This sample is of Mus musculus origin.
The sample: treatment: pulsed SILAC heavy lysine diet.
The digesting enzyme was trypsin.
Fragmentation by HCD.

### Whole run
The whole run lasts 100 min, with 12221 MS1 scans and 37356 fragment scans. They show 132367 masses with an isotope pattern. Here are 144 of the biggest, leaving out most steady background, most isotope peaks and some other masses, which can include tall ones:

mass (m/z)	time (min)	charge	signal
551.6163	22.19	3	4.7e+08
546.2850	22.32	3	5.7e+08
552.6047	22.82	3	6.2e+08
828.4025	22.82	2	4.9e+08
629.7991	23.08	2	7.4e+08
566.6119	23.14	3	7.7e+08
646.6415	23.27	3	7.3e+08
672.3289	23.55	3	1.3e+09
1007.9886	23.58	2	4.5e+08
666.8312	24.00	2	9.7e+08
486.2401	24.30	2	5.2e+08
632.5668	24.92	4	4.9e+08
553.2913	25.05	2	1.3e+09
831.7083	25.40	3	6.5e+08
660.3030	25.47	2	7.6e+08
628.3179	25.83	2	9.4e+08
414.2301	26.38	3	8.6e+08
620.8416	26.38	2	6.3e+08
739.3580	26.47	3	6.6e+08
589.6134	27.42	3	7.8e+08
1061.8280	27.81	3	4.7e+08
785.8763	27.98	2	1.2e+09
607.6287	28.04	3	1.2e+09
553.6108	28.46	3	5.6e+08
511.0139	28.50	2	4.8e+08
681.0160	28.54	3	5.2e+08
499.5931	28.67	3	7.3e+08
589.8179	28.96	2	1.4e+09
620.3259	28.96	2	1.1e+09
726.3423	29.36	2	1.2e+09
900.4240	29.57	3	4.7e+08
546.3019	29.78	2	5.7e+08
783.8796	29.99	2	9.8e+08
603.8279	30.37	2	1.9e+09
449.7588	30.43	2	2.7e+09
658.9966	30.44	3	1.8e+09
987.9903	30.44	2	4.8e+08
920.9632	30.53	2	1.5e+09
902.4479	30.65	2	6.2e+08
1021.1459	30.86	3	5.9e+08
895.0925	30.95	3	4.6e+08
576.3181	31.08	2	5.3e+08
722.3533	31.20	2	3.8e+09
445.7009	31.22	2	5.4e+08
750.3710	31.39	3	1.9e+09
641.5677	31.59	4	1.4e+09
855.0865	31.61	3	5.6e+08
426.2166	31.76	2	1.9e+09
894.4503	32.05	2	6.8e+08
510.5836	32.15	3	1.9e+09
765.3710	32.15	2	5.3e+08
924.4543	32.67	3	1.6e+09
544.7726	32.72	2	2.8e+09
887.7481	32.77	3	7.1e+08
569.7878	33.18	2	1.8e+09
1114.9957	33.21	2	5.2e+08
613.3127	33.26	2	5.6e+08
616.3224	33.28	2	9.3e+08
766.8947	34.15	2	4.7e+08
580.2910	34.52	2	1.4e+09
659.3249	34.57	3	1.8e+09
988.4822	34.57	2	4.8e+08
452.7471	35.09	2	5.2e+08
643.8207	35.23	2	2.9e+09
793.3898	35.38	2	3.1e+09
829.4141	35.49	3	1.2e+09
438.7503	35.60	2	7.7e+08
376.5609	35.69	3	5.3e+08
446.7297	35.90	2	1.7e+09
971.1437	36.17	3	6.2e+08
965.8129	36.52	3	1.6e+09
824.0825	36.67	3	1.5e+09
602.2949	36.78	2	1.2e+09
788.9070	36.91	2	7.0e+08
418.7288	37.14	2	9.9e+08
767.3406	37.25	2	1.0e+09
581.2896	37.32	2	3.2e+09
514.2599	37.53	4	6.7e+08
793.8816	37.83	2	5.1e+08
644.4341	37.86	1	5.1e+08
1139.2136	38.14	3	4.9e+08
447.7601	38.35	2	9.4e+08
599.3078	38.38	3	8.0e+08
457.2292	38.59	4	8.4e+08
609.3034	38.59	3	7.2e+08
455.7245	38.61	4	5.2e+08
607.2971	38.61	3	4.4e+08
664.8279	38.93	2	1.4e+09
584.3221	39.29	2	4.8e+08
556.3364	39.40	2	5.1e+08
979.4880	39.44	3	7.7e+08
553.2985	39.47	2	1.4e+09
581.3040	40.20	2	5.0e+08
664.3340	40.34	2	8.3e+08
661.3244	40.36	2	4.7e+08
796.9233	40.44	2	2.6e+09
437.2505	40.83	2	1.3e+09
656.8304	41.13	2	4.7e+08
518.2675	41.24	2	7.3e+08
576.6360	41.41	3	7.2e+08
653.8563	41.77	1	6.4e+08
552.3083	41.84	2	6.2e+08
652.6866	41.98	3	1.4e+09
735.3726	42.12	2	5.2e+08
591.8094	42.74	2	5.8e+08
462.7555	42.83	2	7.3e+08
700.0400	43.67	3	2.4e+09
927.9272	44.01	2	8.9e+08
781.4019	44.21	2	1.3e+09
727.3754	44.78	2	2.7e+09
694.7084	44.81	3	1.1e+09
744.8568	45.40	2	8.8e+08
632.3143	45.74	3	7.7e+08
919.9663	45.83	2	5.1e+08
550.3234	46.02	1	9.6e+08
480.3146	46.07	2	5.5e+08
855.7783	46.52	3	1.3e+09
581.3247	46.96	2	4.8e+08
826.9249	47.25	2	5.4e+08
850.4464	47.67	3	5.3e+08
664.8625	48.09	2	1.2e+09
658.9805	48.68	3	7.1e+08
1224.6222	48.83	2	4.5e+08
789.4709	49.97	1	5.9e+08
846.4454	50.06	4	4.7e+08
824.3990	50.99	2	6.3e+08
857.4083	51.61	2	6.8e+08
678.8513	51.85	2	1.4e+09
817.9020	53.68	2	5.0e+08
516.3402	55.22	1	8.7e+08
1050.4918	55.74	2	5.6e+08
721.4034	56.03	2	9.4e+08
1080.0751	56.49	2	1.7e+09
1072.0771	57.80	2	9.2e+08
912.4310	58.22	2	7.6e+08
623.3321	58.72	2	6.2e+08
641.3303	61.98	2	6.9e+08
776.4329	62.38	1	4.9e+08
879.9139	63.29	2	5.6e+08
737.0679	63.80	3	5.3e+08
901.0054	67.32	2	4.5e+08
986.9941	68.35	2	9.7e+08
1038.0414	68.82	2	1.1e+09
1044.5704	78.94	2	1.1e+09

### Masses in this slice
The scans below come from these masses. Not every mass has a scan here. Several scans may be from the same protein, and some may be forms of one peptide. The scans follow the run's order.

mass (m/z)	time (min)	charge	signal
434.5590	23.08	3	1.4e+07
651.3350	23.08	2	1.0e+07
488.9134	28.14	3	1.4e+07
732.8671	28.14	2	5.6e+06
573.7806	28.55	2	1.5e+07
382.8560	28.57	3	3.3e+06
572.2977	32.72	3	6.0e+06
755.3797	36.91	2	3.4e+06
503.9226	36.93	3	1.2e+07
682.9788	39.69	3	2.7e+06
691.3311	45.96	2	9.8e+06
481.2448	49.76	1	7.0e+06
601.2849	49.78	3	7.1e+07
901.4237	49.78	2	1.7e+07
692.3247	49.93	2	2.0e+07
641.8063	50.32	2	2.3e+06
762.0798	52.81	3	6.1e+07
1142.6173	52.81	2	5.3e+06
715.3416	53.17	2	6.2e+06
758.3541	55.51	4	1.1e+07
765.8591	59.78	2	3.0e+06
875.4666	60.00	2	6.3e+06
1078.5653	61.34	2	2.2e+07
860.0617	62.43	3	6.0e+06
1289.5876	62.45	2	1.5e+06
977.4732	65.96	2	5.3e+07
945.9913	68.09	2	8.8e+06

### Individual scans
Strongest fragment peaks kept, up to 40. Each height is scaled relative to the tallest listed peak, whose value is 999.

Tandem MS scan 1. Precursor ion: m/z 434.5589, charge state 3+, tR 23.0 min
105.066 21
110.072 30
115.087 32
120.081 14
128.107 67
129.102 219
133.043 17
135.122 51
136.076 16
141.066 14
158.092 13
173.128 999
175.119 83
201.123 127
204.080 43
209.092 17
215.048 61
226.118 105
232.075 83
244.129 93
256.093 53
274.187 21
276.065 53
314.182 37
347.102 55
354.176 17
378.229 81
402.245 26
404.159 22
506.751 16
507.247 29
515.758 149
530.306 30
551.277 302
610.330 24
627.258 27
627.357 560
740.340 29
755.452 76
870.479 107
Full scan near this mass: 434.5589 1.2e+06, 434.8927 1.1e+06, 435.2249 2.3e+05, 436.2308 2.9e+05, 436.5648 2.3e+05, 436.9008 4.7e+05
Assignment: SIAC[+57.0215]DKPQQVR
Match confidence: very strong
Alternatives: none found
Identified fragments: y1 = 175.119, y2 = 274.187, y3 = 402.245, y4 = 530.306, y5 = 627.357, y5^2 = 314.182, y6 = 755.452, y6^2 = 378.229, y7 = 870.479, y8^2 = 515.758, y9^2 = 551.277, b2 = 201.123, y1-17 = 158.092, y5-17 = 610.330, y8-18^2 = 506.751, y8-17^2 = 507.247, a2 = 173.128, internal AC[+57.0215]-28 = 204.080, internal PQ = 226.118, internal AC[+57.0215] = 232.075, internal DK = 244.129, internal C[+57.0215]D = 276.065, internal AC[+57.0215]D = 347.102, internal PQQ = 354.176, internal C[+57.0215]DK = 404.159, immonium C(cam) = 133.043

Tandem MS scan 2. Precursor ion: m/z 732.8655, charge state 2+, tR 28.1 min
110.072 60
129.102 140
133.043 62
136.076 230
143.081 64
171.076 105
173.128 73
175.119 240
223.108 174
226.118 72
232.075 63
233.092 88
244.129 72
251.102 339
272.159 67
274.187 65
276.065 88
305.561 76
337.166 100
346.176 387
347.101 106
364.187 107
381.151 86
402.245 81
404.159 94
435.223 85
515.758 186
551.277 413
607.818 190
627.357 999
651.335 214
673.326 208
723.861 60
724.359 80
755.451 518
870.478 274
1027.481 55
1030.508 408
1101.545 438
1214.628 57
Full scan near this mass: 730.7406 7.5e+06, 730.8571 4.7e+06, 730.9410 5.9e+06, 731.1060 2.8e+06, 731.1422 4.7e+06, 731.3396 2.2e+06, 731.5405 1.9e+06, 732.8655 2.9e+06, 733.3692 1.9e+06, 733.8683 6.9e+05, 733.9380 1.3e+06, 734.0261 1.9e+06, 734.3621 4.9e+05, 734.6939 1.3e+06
Compared with scan 1, this peptide measures about 163.06 Da heavier. Recurring here: scan 1's y1, y2, y3, y5, y6, y7, y8^2 and y9^2. Shifted by that mass: scan 1's b2 to 364.187 (b3 here).
Assignment: YSIAC[+57.0215]DKPQQVR
Match confidence: very strong
Alternatives: none found
Identified fragments: y1 = 175.119, y2 = 274.187, y3 = 402.245, y5 = 627.357, y6 = 755.451, y7 = 870.478, y8 = 1030.508, y8^2 = 515.758, y9 = 1101.545, y9^2 = 551.277, y10 = 1214.628, y10^2 = 607.818, y11^2 = 651.335, b2 = 251.102, b3 = 364.187, b4 = 435.223, b2-18 = 233.092, b3-18 = 346.176, a2 = 223.108, precursor-18^2 = 723.861, precursor-17^2 = 724.359, internal PQ = 226.118, internal AC[+57.0215] = 232.075, internal DK = 244.129, internal SIA = 272.159, internal C[+57.0215]D = 276.065, internal AC[+57.0215]D = 347.101, internal C[+57.0215]DK = 404.159, immonium C(cam) = 133.043, immonium Y = 136.076

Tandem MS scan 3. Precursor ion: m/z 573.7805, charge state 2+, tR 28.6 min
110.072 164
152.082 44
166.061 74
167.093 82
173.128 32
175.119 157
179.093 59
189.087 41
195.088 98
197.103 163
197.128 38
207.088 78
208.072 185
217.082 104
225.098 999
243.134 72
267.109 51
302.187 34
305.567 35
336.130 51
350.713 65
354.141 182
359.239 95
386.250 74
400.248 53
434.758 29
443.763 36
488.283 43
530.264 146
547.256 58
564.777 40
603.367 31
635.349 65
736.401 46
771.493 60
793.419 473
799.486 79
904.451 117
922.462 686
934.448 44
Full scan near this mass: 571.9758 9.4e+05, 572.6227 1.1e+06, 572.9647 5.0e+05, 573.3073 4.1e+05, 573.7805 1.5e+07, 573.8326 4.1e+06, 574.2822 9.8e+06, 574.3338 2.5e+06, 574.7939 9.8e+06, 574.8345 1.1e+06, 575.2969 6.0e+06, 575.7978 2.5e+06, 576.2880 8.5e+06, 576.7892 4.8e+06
Assignment: SHEGTFEAIR
Match confidence: very strong
Alternatives: none found
Identified fragments: y1 = 175.119, y3 = 359.239, y4 = 488.283, y5 = 635.349, y6 = 736.401, y7 = 793.419, y8 = 922.462, y9^2 = 530.264, b2 = 225.098, b3 = 354.141, y8-18 = 904.451, b2-18 = 207.088, b3-18 = 336.130, a2 = 197.103, precursor-18^2 = 564.777, internal HE = 267.109, immonium H = 110.072

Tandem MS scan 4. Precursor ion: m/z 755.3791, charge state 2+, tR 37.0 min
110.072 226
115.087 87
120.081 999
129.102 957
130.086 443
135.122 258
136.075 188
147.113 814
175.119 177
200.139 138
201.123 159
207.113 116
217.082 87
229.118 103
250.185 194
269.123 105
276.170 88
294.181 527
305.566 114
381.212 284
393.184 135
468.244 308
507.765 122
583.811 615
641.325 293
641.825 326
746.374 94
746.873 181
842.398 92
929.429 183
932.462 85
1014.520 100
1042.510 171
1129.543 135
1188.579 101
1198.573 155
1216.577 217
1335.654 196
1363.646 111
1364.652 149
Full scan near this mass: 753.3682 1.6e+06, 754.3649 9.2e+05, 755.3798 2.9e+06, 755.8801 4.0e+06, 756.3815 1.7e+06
Assignment: LDDERVNSLSSFK
Match confidence: very strong
Alternatives: none found
Identified fragments: y1 = 147.113, y2 = 294.181, y3 = 381.212, y4 = 468.244, y10^2 = 583.811, y11^2 = 641.325, b2 = 229.118, b7 = 842.398, b8 = 929.429, b9 = 1042.510, b10 = 1129.543, b11 = 1216.577, b12 = 1363.646, y1-18 = 129.102, y1-17 = 130.086, y2-18 = 276.170, b11-18 = 1198.573, a2 = 201.123, a9 = 1014.520, a11 = 1188.579, a12 = 1335.654, precursor-18^2 = 746.374, precursor-17^2 = 746.873, immonium F = 120.081, y11^2 13C = 641.825, b12 13C = 1364.652

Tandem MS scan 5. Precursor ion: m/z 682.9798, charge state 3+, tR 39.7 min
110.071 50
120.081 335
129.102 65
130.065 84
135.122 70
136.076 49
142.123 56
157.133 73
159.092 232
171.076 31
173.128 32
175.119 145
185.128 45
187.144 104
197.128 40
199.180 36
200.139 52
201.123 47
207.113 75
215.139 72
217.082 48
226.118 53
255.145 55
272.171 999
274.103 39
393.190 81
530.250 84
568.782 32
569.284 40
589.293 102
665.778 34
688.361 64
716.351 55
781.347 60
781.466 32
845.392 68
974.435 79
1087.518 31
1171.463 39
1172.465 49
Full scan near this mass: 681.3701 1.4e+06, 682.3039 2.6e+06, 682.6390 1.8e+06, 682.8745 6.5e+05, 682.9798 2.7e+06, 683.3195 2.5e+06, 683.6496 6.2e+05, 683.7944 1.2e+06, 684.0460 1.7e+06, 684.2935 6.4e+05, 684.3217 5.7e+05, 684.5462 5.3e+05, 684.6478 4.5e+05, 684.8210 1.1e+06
Assignment: LTDGVTGNDSLEESVHSMR
Match confidence: strong
Alternatives: none found
Identified fragments: y1 = 175.119, y3 = 393.190, y4 = 530.250, y6 = 716.351, y7 = 845.392, y8 = 974.435, y9 = 1087.518, y14^2 = 781.347, b2 = 215.139, b2-18 = 197.128, a2 = 187.144, internal TDG = 274.103, immonium H = 110.071

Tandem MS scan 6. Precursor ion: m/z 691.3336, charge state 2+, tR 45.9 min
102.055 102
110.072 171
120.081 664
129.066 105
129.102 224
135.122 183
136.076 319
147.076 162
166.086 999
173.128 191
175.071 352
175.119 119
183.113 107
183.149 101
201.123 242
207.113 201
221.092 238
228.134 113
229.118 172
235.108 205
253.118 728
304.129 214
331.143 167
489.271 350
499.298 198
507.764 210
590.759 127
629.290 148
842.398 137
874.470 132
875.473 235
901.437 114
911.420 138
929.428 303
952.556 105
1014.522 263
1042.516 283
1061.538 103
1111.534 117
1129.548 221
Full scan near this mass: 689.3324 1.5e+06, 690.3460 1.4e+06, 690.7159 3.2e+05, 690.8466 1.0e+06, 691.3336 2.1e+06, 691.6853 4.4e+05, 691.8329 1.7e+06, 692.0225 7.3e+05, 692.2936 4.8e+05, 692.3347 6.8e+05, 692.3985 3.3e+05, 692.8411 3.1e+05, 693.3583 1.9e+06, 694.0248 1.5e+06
Against scan 4, this peptide measures about 128.09 Da lighter. The peaks in common include that scan's b2, b7, b8, b9 and b10. Moved by the same mass: that scan's y2 to 166.086 (y1 here), y3 to 253.118 (y2 here).
Assignment: LDDERVNSLSSF
Match confidence: very strong
Alternatives: none found
Identified fragments: y1 = 166.086, y2 = 253.118, b2 = 229.118, b5 = 629.290, b7 = 842.398, b8 = 929.428, b9 = 1042.516, b10 = 1129.548, y2-18 = 235.108, b8-18 = 911.420, b10-18 = 1111.534, a2 = 201.123, a8 = 901.437, a9 = 1014.522, internal SS-28 = 147.076, internal SS = 175.071, immonium E = 102.055, immonium F = 120.081

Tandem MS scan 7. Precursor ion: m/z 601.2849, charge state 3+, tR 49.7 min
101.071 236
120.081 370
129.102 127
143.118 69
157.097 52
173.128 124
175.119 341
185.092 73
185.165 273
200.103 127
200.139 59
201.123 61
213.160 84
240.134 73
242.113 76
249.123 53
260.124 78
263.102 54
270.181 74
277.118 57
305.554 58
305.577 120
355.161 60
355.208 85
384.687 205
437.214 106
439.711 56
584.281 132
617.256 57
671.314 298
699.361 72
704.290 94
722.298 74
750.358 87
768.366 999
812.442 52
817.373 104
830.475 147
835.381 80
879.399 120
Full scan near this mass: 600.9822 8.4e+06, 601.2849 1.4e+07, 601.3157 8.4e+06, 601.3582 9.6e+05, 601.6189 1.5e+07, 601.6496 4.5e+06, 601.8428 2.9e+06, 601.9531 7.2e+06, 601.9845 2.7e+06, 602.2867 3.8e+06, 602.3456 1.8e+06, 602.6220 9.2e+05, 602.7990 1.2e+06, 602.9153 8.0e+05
Assignment: EKDFDSLAQPSFFDR
Match confidence: very strong
Alternatives: none found
Identified fragments: y1 = 175.119, y3 = 437.214, y4 = 584.281, y5 = 671.314, y6 = 768.366, y6^2 = 384.687, b6 = 722.298, b7 = 835.381, y6-18 = 750.358, y7-17 = 879.399, y7-18^2 = 439.711, b2-18 = 240.134, b3-18 = 355.161, b5-18 = 617.256, b6-18 = 704.290, b7-18 = 817.373, internal PS-28 = 157.097, internal SL-28 = 173.128, internal PS = 185.092, internal AQ = 200.103, internal SL = 201.123, internal DF = 263.102, immonium Q = 101.071, immonium F = 120.081

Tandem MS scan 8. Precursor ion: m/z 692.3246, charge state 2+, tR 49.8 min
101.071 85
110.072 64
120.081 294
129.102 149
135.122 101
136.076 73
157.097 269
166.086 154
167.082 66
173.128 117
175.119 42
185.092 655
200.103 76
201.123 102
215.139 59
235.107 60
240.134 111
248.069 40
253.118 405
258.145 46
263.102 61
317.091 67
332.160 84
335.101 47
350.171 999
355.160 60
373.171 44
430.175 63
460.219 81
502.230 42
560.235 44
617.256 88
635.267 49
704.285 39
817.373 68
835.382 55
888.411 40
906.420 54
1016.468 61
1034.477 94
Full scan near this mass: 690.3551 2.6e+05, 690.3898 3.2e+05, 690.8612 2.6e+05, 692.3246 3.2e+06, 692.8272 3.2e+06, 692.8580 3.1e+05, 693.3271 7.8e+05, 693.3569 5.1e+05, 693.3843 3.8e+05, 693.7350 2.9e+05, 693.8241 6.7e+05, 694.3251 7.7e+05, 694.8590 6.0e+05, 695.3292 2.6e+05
Against scan 7, this peptide measures about 418.20 Da lighter. Shared peaks include that scan's b7. Moved by the same mass: that scan's y4 to 166.086 (y1 here), y5 to 253.118 (y2 here), y6 to 350.171 (y3 here).
Assignment: EKDFDSLAQPSF
Match confidence: very strong
Alternatives: none found
Identified fragments: y1 = 166.086, y2 = 253.118, y3 = 350.171, b2 = 258.145, b3 = 373.171, b5 = 635.267, b7 = 835.382, b8 = 906.420, b9 = 1034.477, y2-18 = 235.107, y3-18 = 332.160, y4-18 = 460.219, b2-18 = 240.134, b3-18 = 355.160, b4-18 = 502.230, b5-18 = 617.256, b6-18 = 704.285, b7-18 = 817.373, b8-18 = 888.411, b9-18 = 1016.468, internal PS-28 = 157.097, internal PS-18 = 167.082, internal SL-28 = 173.128, internal PS = 185.092, internal AQ = 200.103, internal SL = 201.123, internal DF = 263.102, immonium Q = 101.071, immonium F = 120.081

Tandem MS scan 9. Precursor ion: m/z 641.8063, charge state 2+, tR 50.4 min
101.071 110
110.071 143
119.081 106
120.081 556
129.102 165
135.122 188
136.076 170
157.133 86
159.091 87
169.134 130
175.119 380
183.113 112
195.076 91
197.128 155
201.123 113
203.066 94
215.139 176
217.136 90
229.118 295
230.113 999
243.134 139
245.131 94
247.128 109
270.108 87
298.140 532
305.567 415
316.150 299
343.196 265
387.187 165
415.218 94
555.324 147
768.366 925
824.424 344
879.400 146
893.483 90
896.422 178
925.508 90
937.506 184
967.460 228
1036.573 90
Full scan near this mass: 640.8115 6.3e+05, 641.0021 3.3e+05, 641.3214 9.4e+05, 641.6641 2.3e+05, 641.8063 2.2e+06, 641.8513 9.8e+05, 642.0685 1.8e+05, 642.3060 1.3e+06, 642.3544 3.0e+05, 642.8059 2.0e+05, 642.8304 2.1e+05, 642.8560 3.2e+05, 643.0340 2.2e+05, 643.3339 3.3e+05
Compared with scan 7, this peptide measures about 519.23 Da lighter. The peaks in common include that scan's y1 and y6. Moved by the same mass: that scan's b6 to 203.066 (b2 here), b7 to 316.150 (b3 here).
Assignment: DSLAQPSFFDR
Match confidence: very strong
Alternatives: none found
Identified fragments: y1 = 175.119, y6 = 768.366, y7 = 896.422, y8 = 967.460, b2 = 203.066, b3 = 316.150, b4 = 387.187, y7-17 = 879.400, b3-18 = 298.140, immonium Q = 101.071, immonium F = 120.081

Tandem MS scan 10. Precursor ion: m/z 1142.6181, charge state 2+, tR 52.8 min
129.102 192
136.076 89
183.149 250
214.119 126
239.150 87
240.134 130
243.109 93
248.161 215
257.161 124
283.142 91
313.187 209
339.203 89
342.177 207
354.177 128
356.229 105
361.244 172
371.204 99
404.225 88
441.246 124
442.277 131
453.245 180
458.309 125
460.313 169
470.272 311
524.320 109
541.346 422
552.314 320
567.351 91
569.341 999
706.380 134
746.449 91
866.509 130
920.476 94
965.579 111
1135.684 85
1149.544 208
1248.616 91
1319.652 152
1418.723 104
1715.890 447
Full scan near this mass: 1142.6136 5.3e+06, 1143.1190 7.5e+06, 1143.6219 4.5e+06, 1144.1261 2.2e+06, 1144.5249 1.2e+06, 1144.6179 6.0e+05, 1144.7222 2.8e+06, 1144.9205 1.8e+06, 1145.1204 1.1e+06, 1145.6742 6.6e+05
Assignment: KQNVVPTVVAVGGDVDMDVLTK
Match confidence: very strong
Alternatives: none found
Identified fragments: y2 = 248.161, y3 = 361.244, y4 = 460.313, y6 = 706.380, y8 = 920.476, y11 = 1149.544, y12 = 1248.616, y13 = 1319.652, y14 = 1418.723, y17 = 1715.890, b2 = 257.161, b3 = 371.204, b4 = 470.272, b5 = 569.341, b8 = 866.509, b9 = 965.579, b11 = 1135.684, y1-18 = 129.102, b2-18 = 239.150, b2-17 = 240.134, b3-17 = 354.177, b4-17 = 453.245, b5-17 = 552.314, a4 = 442.277, a5 = 541.346, internal NV = 214.119, internal QN = 243.109, internal NVV = 313.187, internal QNV = 342.177, internal QNVV = 441.246, internal PTVVAV = 567.351

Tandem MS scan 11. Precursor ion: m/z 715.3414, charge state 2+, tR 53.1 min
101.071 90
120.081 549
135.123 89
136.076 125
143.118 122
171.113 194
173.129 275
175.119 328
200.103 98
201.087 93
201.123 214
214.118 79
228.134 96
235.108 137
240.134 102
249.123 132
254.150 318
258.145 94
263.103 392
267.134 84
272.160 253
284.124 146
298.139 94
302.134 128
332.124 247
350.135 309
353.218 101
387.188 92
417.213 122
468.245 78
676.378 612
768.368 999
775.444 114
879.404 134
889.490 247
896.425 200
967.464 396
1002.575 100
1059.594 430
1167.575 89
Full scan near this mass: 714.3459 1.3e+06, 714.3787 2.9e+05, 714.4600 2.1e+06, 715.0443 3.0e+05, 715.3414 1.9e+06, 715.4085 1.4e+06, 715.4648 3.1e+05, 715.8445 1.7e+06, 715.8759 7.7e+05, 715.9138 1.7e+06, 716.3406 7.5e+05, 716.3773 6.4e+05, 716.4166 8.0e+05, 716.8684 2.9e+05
Against scan 9, this peptide measures about 147.07 Da heavier. Shared peaks include scan 9's y1, y6, y7 and y8. Shifted by that mass: that scan's b2 to 350.135 (b3 here).
Assignment: FDSLAQPSFFDR
Match confidence: very strong
Alternatives: none found
Identified fragments: y1 = 175.119, y6 = 768.368, y7 = 896.425, y8 = 967.464, y10 = 1167.575, b2 = 263.103, b3 = 350.135, y7-17 = 879.404, b3-18 = 332.124, a2 = 235.108, internal SL-28 = 173.129, internal AQ = 200.103, internal SL = 201.123, internal SLA-18 = 254.150, internal SLA = 272.160, internal DSLA = 387.188, immonium Q = 101.071, immonium F = 120.081

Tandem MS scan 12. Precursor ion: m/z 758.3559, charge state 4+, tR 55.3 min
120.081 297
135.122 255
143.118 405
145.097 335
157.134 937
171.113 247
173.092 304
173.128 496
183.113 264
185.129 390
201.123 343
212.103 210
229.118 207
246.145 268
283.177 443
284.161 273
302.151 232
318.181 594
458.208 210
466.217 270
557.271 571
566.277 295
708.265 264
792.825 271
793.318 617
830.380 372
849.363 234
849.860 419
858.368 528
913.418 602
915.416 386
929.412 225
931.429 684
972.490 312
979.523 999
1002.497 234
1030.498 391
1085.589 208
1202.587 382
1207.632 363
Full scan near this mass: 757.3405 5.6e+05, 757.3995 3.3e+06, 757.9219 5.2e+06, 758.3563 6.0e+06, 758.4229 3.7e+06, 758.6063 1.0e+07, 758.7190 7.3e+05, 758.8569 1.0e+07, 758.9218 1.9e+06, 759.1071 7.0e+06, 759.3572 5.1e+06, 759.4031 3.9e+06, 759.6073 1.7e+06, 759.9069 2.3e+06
Assignment: ALC[+57.0215]DRDVTVTAIGIGDMFHETHESENL
Match confidence: strong
Alternatives: none found
Identified fragments: y2 = 246.145, y15^2 = 858.368, b2 = 185.129, b7 = 830.380, b8 = 931.429, b8^2 = 466.217, b9 = 1030.498, b10^2 = 566.277, b11 = 1202.587, y2-17 = 229.118, y15-18^2 = 849.363, y15-17^2 = 849.860, b8-18 = 913.418, b10-18^2 = 557.271, a2 = 157.134, a9 = 1002.497, internal IG-28 = 143.118, internal TA-28 = 145.097, internal IG = 171.113, internal TA = 173.092, internal VT-28 = 173.128, internal VT-18 = 183.113, internal VT = 201.123, immonium F = 120.081

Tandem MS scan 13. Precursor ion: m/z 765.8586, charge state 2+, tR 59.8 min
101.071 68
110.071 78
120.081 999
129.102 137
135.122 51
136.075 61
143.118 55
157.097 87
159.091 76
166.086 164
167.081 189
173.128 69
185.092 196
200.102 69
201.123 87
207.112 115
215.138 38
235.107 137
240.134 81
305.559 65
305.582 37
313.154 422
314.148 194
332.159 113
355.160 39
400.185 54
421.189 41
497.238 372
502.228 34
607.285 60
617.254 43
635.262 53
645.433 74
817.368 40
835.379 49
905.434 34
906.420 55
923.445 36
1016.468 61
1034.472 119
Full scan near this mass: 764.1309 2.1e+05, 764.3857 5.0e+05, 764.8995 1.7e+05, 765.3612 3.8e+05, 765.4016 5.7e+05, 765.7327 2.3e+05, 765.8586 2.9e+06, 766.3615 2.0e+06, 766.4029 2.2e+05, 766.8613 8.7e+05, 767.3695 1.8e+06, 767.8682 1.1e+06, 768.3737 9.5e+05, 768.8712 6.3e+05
Against scan 8, this peptide measures about 147.07 Da heavier. Shared peaks include scan 8's b5, b7, b8, b9 and y1. Moved by the same mass: scan 8's y2 to 400.185 (y3 here), y3 to 497.238 (y4 here).
Assignment: EKDFDSLAQPSFF
Match confidence: very strong
Alternatives: none found
Identified fragments: y1 = 166.086, y2 = 313.154, y3 = 400.185, y4 = 497.238, b5 = 635.262, b7 = 835.379, b8 = 906.420, b9 = 1034.472, y5-18 = 607.285, b2-18 = 240.134, b3-18 = 355.160, b4-18 = 502.228, b5-18 = 617.254, b7-18 = 817.368, b9-18 = 1016.468, internal PS-28 = 157.097, internal PS-18 = 167.081, internal SL-28 = 173.128, internal PS = 185.092, internal AQ = 200.102, internal SL = 201.123, internal SF-28 = 207.112, internal SF = 235.107, internal PSF-18 = 314.148, internal PSF = 332.159, immonium Q = 101.071, immonium F = 120.081

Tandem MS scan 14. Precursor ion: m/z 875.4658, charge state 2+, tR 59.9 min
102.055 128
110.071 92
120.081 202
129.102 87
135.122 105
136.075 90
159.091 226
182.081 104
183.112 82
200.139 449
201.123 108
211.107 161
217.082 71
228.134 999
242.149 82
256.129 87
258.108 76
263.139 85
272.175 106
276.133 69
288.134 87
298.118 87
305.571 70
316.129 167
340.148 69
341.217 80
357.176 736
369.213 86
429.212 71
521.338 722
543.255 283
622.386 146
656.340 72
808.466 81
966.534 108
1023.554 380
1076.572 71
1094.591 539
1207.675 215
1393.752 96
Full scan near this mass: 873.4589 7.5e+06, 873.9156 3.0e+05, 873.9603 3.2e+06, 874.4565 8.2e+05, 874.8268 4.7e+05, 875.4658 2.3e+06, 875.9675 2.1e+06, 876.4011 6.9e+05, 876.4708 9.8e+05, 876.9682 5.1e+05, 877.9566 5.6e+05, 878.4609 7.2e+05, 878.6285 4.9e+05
Assignment: NLEWIAGGTWTPSALK[+6.0201]
Match confidence: very strong
Alternatives: none found
Identified fragments: y5 = 521.338, y6 = 622.386, y7 = 808.466, y9 = 966.534, y10 = 1023.554, y11 = 1094.591, y12 = 1207.675, y13 = 1393.752, b2 = 228.134, b3 = 357.176, b4 = 543.255, b5 = 656.340, y1-18 = 135.122, y11-18 = 1076.572, b2-17 = 211.107, b3-17 = 340.148, a2 = 200.139, internal IAG = 242.149, internal PSA = 256.129, internal TW = 288.134, internal EW-18 = 298.118, internal EW = 316.129, internal PSAL = 369.213, internal LEW = 429.212, immonium E = 102.055, immonium W = 159.091

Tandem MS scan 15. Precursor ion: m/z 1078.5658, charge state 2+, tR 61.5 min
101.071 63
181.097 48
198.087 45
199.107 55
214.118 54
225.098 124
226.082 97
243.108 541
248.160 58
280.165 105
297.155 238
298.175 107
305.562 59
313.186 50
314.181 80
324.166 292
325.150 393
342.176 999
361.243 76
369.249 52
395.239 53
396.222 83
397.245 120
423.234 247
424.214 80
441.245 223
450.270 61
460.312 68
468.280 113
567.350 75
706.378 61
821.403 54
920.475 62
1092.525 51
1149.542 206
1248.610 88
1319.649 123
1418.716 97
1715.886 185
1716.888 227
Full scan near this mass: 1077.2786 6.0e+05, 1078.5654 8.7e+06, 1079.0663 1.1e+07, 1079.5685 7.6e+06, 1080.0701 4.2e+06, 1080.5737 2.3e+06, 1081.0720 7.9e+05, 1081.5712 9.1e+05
Relative to scan 10, the neutral mass is about 128.10 Da lighter. Shared peaks include that scan's y4, y6, y8, y11, y12, y13, y14 and y17. Moved by the same mass: scan 10's b4 to 342.176 (b3 here), b5 to 441.245 (b4 here).
Assignment: QNVVPTVVAVGGDVDMDVLTK
Match confidence: very strong
Alternatives: none found
Identified fragments: y2 = 248.160, y3 = 361.243, y4 = 460.312, y6 = 706.378, y7 = 821.403, y8 = 920.475, y10 = 1092.525, y11 = 1149.542, y12 = 1248.610, y13 = 1319.649, y14 = 1418.716, y17 = 1715.886, b2 = 243.108, b3 = 342.176, b4 = 441.245, b2-18 = 225.098, b2-17 = 226.082, b3-18 = 324.166, b3-17 = 325.150, b4-18 = 423.234, b4-17 = 424.214, a1 = 101.071, a3 = 314.181, internal PT-18 = 181.097, internal PT = 199.107, internal NV = 214.118, internal VPT-18 = 280.165, internal VPT = 298.175, internal NVV = 313.186, internal VVAV = 369.249, internal VVPT = 397.245, internal PTVVA = 468.280, internal PTVVAV = 567.350, y17 13C = 1716.888

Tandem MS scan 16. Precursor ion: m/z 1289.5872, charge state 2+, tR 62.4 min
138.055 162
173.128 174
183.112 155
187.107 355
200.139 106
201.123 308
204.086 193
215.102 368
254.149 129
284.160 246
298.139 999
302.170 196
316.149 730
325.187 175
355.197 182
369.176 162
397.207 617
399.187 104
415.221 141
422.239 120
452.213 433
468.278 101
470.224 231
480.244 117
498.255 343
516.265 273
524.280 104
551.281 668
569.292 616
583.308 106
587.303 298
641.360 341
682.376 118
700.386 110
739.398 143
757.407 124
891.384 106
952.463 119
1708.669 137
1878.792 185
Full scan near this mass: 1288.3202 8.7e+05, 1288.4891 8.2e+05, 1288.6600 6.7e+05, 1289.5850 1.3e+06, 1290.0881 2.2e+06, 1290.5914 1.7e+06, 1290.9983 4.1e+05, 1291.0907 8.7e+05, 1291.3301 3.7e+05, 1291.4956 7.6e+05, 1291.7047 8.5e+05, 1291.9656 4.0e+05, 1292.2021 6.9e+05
Assignment: DVTVTAIGIGDMFHETHESENLY
Match confidence: strong
Alternatives: none found
Identified fragments: y7 = 891.384, y16 = 1878.792, b2 = 215.102, b3 = 316.149, b4 = 415.221, b5 = 516.265, b6 = 587.303, b7 = 700.386, b8 = 757.407, b3-18 = 298.139, b4-18 = 397.207, b5-18 = 498.255, b6-18 = 569.292, b7-18 = 682.376, b8-18 = 739.398, a2 = 187.107, internal VT-28 = 173.128, internal VT-18 = 183.112, internal VT = 201.123, internal TVT-18 = 284.160, internal TVT = 302.170

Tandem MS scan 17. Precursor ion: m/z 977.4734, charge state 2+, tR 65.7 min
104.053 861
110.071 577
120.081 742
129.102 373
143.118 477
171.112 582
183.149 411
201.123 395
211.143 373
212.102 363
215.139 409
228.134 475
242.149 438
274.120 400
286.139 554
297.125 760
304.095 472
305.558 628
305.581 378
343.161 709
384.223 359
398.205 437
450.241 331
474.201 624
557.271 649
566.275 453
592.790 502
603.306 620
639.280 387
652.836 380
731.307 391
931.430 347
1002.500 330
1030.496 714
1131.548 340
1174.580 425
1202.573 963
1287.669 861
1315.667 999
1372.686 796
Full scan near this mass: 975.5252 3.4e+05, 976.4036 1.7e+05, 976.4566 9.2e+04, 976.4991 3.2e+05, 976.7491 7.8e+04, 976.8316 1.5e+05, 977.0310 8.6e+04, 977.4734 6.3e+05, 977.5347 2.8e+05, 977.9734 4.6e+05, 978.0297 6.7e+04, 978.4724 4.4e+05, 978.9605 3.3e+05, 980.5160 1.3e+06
Compared with scan 12, this peptide measures about 1076.46 Da lighter. The peaks in common include scan 12's b8, b9, b10^2 and b11.
Assignment: ALC[+57.0215]DRDVTVTAIGIGDMF
Match confidence: strong
Alternatives: none found
Identified fragments: y2 = 297.125, y6 = 639.280, b6 = 731.307, b8 = 931.430, b9 = 1030.496, b10 = 1131.548, b10^2 = 566.275, b11 = 1202.573, b12 = 1315.667, b13 = 1372.686, b10-18^2 = 557.271, b11-18^2 = 592.790, a9 = 1002.500, a11 = 1174.580, a12 = 1287.669, internal IG-28 = 143.118, internal IG = 171.112, internal VT = 201.123, internal GIG = 228.134, internal AIG = 242.149, internal LC[+57.0215] = 274.120, internal IGD = 286.139, internal GDM = 304.095, internal GIGD = 343.161, immonium M = 104.053, immonium F = 120.081

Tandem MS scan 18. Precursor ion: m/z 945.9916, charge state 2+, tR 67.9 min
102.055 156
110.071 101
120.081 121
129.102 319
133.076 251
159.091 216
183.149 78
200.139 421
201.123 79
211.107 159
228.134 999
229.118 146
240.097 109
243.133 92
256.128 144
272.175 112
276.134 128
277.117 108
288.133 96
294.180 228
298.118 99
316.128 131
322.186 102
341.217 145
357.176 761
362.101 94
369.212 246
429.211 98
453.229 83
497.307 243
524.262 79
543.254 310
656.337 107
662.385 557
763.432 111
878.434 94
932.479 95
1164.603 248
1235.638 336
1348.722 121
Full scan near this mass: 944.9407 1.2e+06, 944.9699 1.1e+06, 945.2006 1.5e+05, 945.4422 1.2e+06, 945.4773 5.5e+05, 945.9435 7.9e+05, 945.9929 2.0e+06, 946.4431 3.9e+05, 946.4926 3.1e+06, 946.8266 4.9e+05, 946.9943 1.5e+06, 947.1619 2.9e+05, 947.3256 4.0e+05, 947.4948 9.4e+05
Relative to scan 14, the neutral mass is about 141.05 Da heavier. The peaks in common include that scan's b2, b3, b4 and b5. Shifted by that mass: that scan's y5 to 662.385 (y6 here), y6 to 763.432 (y7 here), y10 to 1164.603 (y11 here), y11 to 1235.638 (y12 here), y12 to 1348.722 (y13 here).
Assignment: NLEWIAGGTWTPSALKF
Match confidence: very strong
Alternatives: none found
Identified fragments: y2 = 294.180, y6 = 662.385, y7 = 763.432, y11 = 1164.603, y12 = 1235.638, y13 = 1348.722, b2 = 228.134, b3 = 357.176, b4 = 543.254, b5 = 656.337, y8-17 = 932.479, b2-17 = 211.107, a2 = 200.139, internal LE = 243.133, internal PSA = 256.128, internal TW = 288.133, internal EW-18 = 298.118, internal EW = 316.128, internal PSAL = 369.212, internal LEW = 429.211, internal PSALK = 497.307, immonium E = 102.055, immonium F = 120.081, immonium W = 159.091

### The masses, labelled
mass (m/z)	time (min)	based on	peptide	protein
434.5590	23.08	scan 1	SIAC[+57.0215]DKPQQVR	Col6a2
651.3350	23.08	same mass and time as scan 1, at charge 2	SIAC[+57.0215]DKPQQVR	Col6a2
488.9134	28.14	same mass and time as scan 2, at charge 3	YSIAC[+57.0215]DKPQQVR	Col6a2
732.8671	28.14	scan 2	YSIAC[+57.0215]DKPQQVR	Col6a2
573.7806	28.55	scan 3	SHEGTFEAIR	Col6a2
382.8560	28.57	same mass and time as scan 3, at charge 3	SHEGTFEAIR	Col6a2
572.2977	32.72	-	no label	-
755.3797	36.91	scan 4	LDDERVNSLSSFK	Col6a2
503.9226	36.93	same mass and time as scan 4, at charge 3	LDDERVNSLSSFK	Col6a2
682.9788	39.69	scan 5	LTDGVTGNDSLEESVHSMR	Col6a2
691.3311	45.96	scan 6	LDDERVNSLSSF	Col6a2
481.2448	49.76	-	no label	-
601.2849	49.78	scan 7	EKDFDSLAQPSFFDR	Col6a2
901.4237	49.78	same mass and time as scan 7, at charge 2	EKDFDSLAQPSFFDR	Col6a2
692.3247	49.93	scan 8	EKDFDSLAQPSF	Col6a2
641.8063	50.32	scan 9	DSLAQPSFFDR	Col6a2
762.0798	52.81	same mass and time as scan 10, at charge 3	KQNVVPTVVAVGGDVDMDVLTK	Col6a2
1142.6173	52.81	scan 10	KQNVVPTVVAVGGDVDMDVLTK	Col6a2
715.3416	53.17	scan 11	FDSLAQPSFFDR	Col6a2
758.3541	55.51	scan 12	ALC[+57.0215]DRDVTVTAIGIGDMFHETHESENL	Col6a2
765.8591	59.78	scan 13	EKDFDSLAQPSFF	Col6a2
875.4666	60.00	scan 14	NLEWIAGGTWTPSALK[+6.0201]	Col6a2
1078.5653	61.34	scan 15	QNVVPTVVAVGGDVDMDVLTK	Col6a2
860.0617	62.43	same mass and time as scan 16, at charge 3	DVTVTAIGIGDMFHETHESENLY	Col6a2
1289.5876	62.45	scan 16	DVTVTAIGIGDMFHETHESENLY	Col6a2
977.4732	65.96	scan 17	ALC[+57.0215]DRDVTVTAIGIGDMF	Col6a2
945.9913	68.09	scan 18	NLEWIAGGTWTPSALKF	Col6a2

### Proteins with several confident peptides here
- Scans 1, 2, 3, 4, 5, 6, 7, 8, 9, 10, 11, 12, 13, 14, 15, 16, 17 and 18: 18 peptides of Collagen alpha-2(VI) chain (Col6a2, Q02788). These scans cover residues 681-703, 708-724, 761-799, 962-1002 and 1014-1028 of its 1034 residues.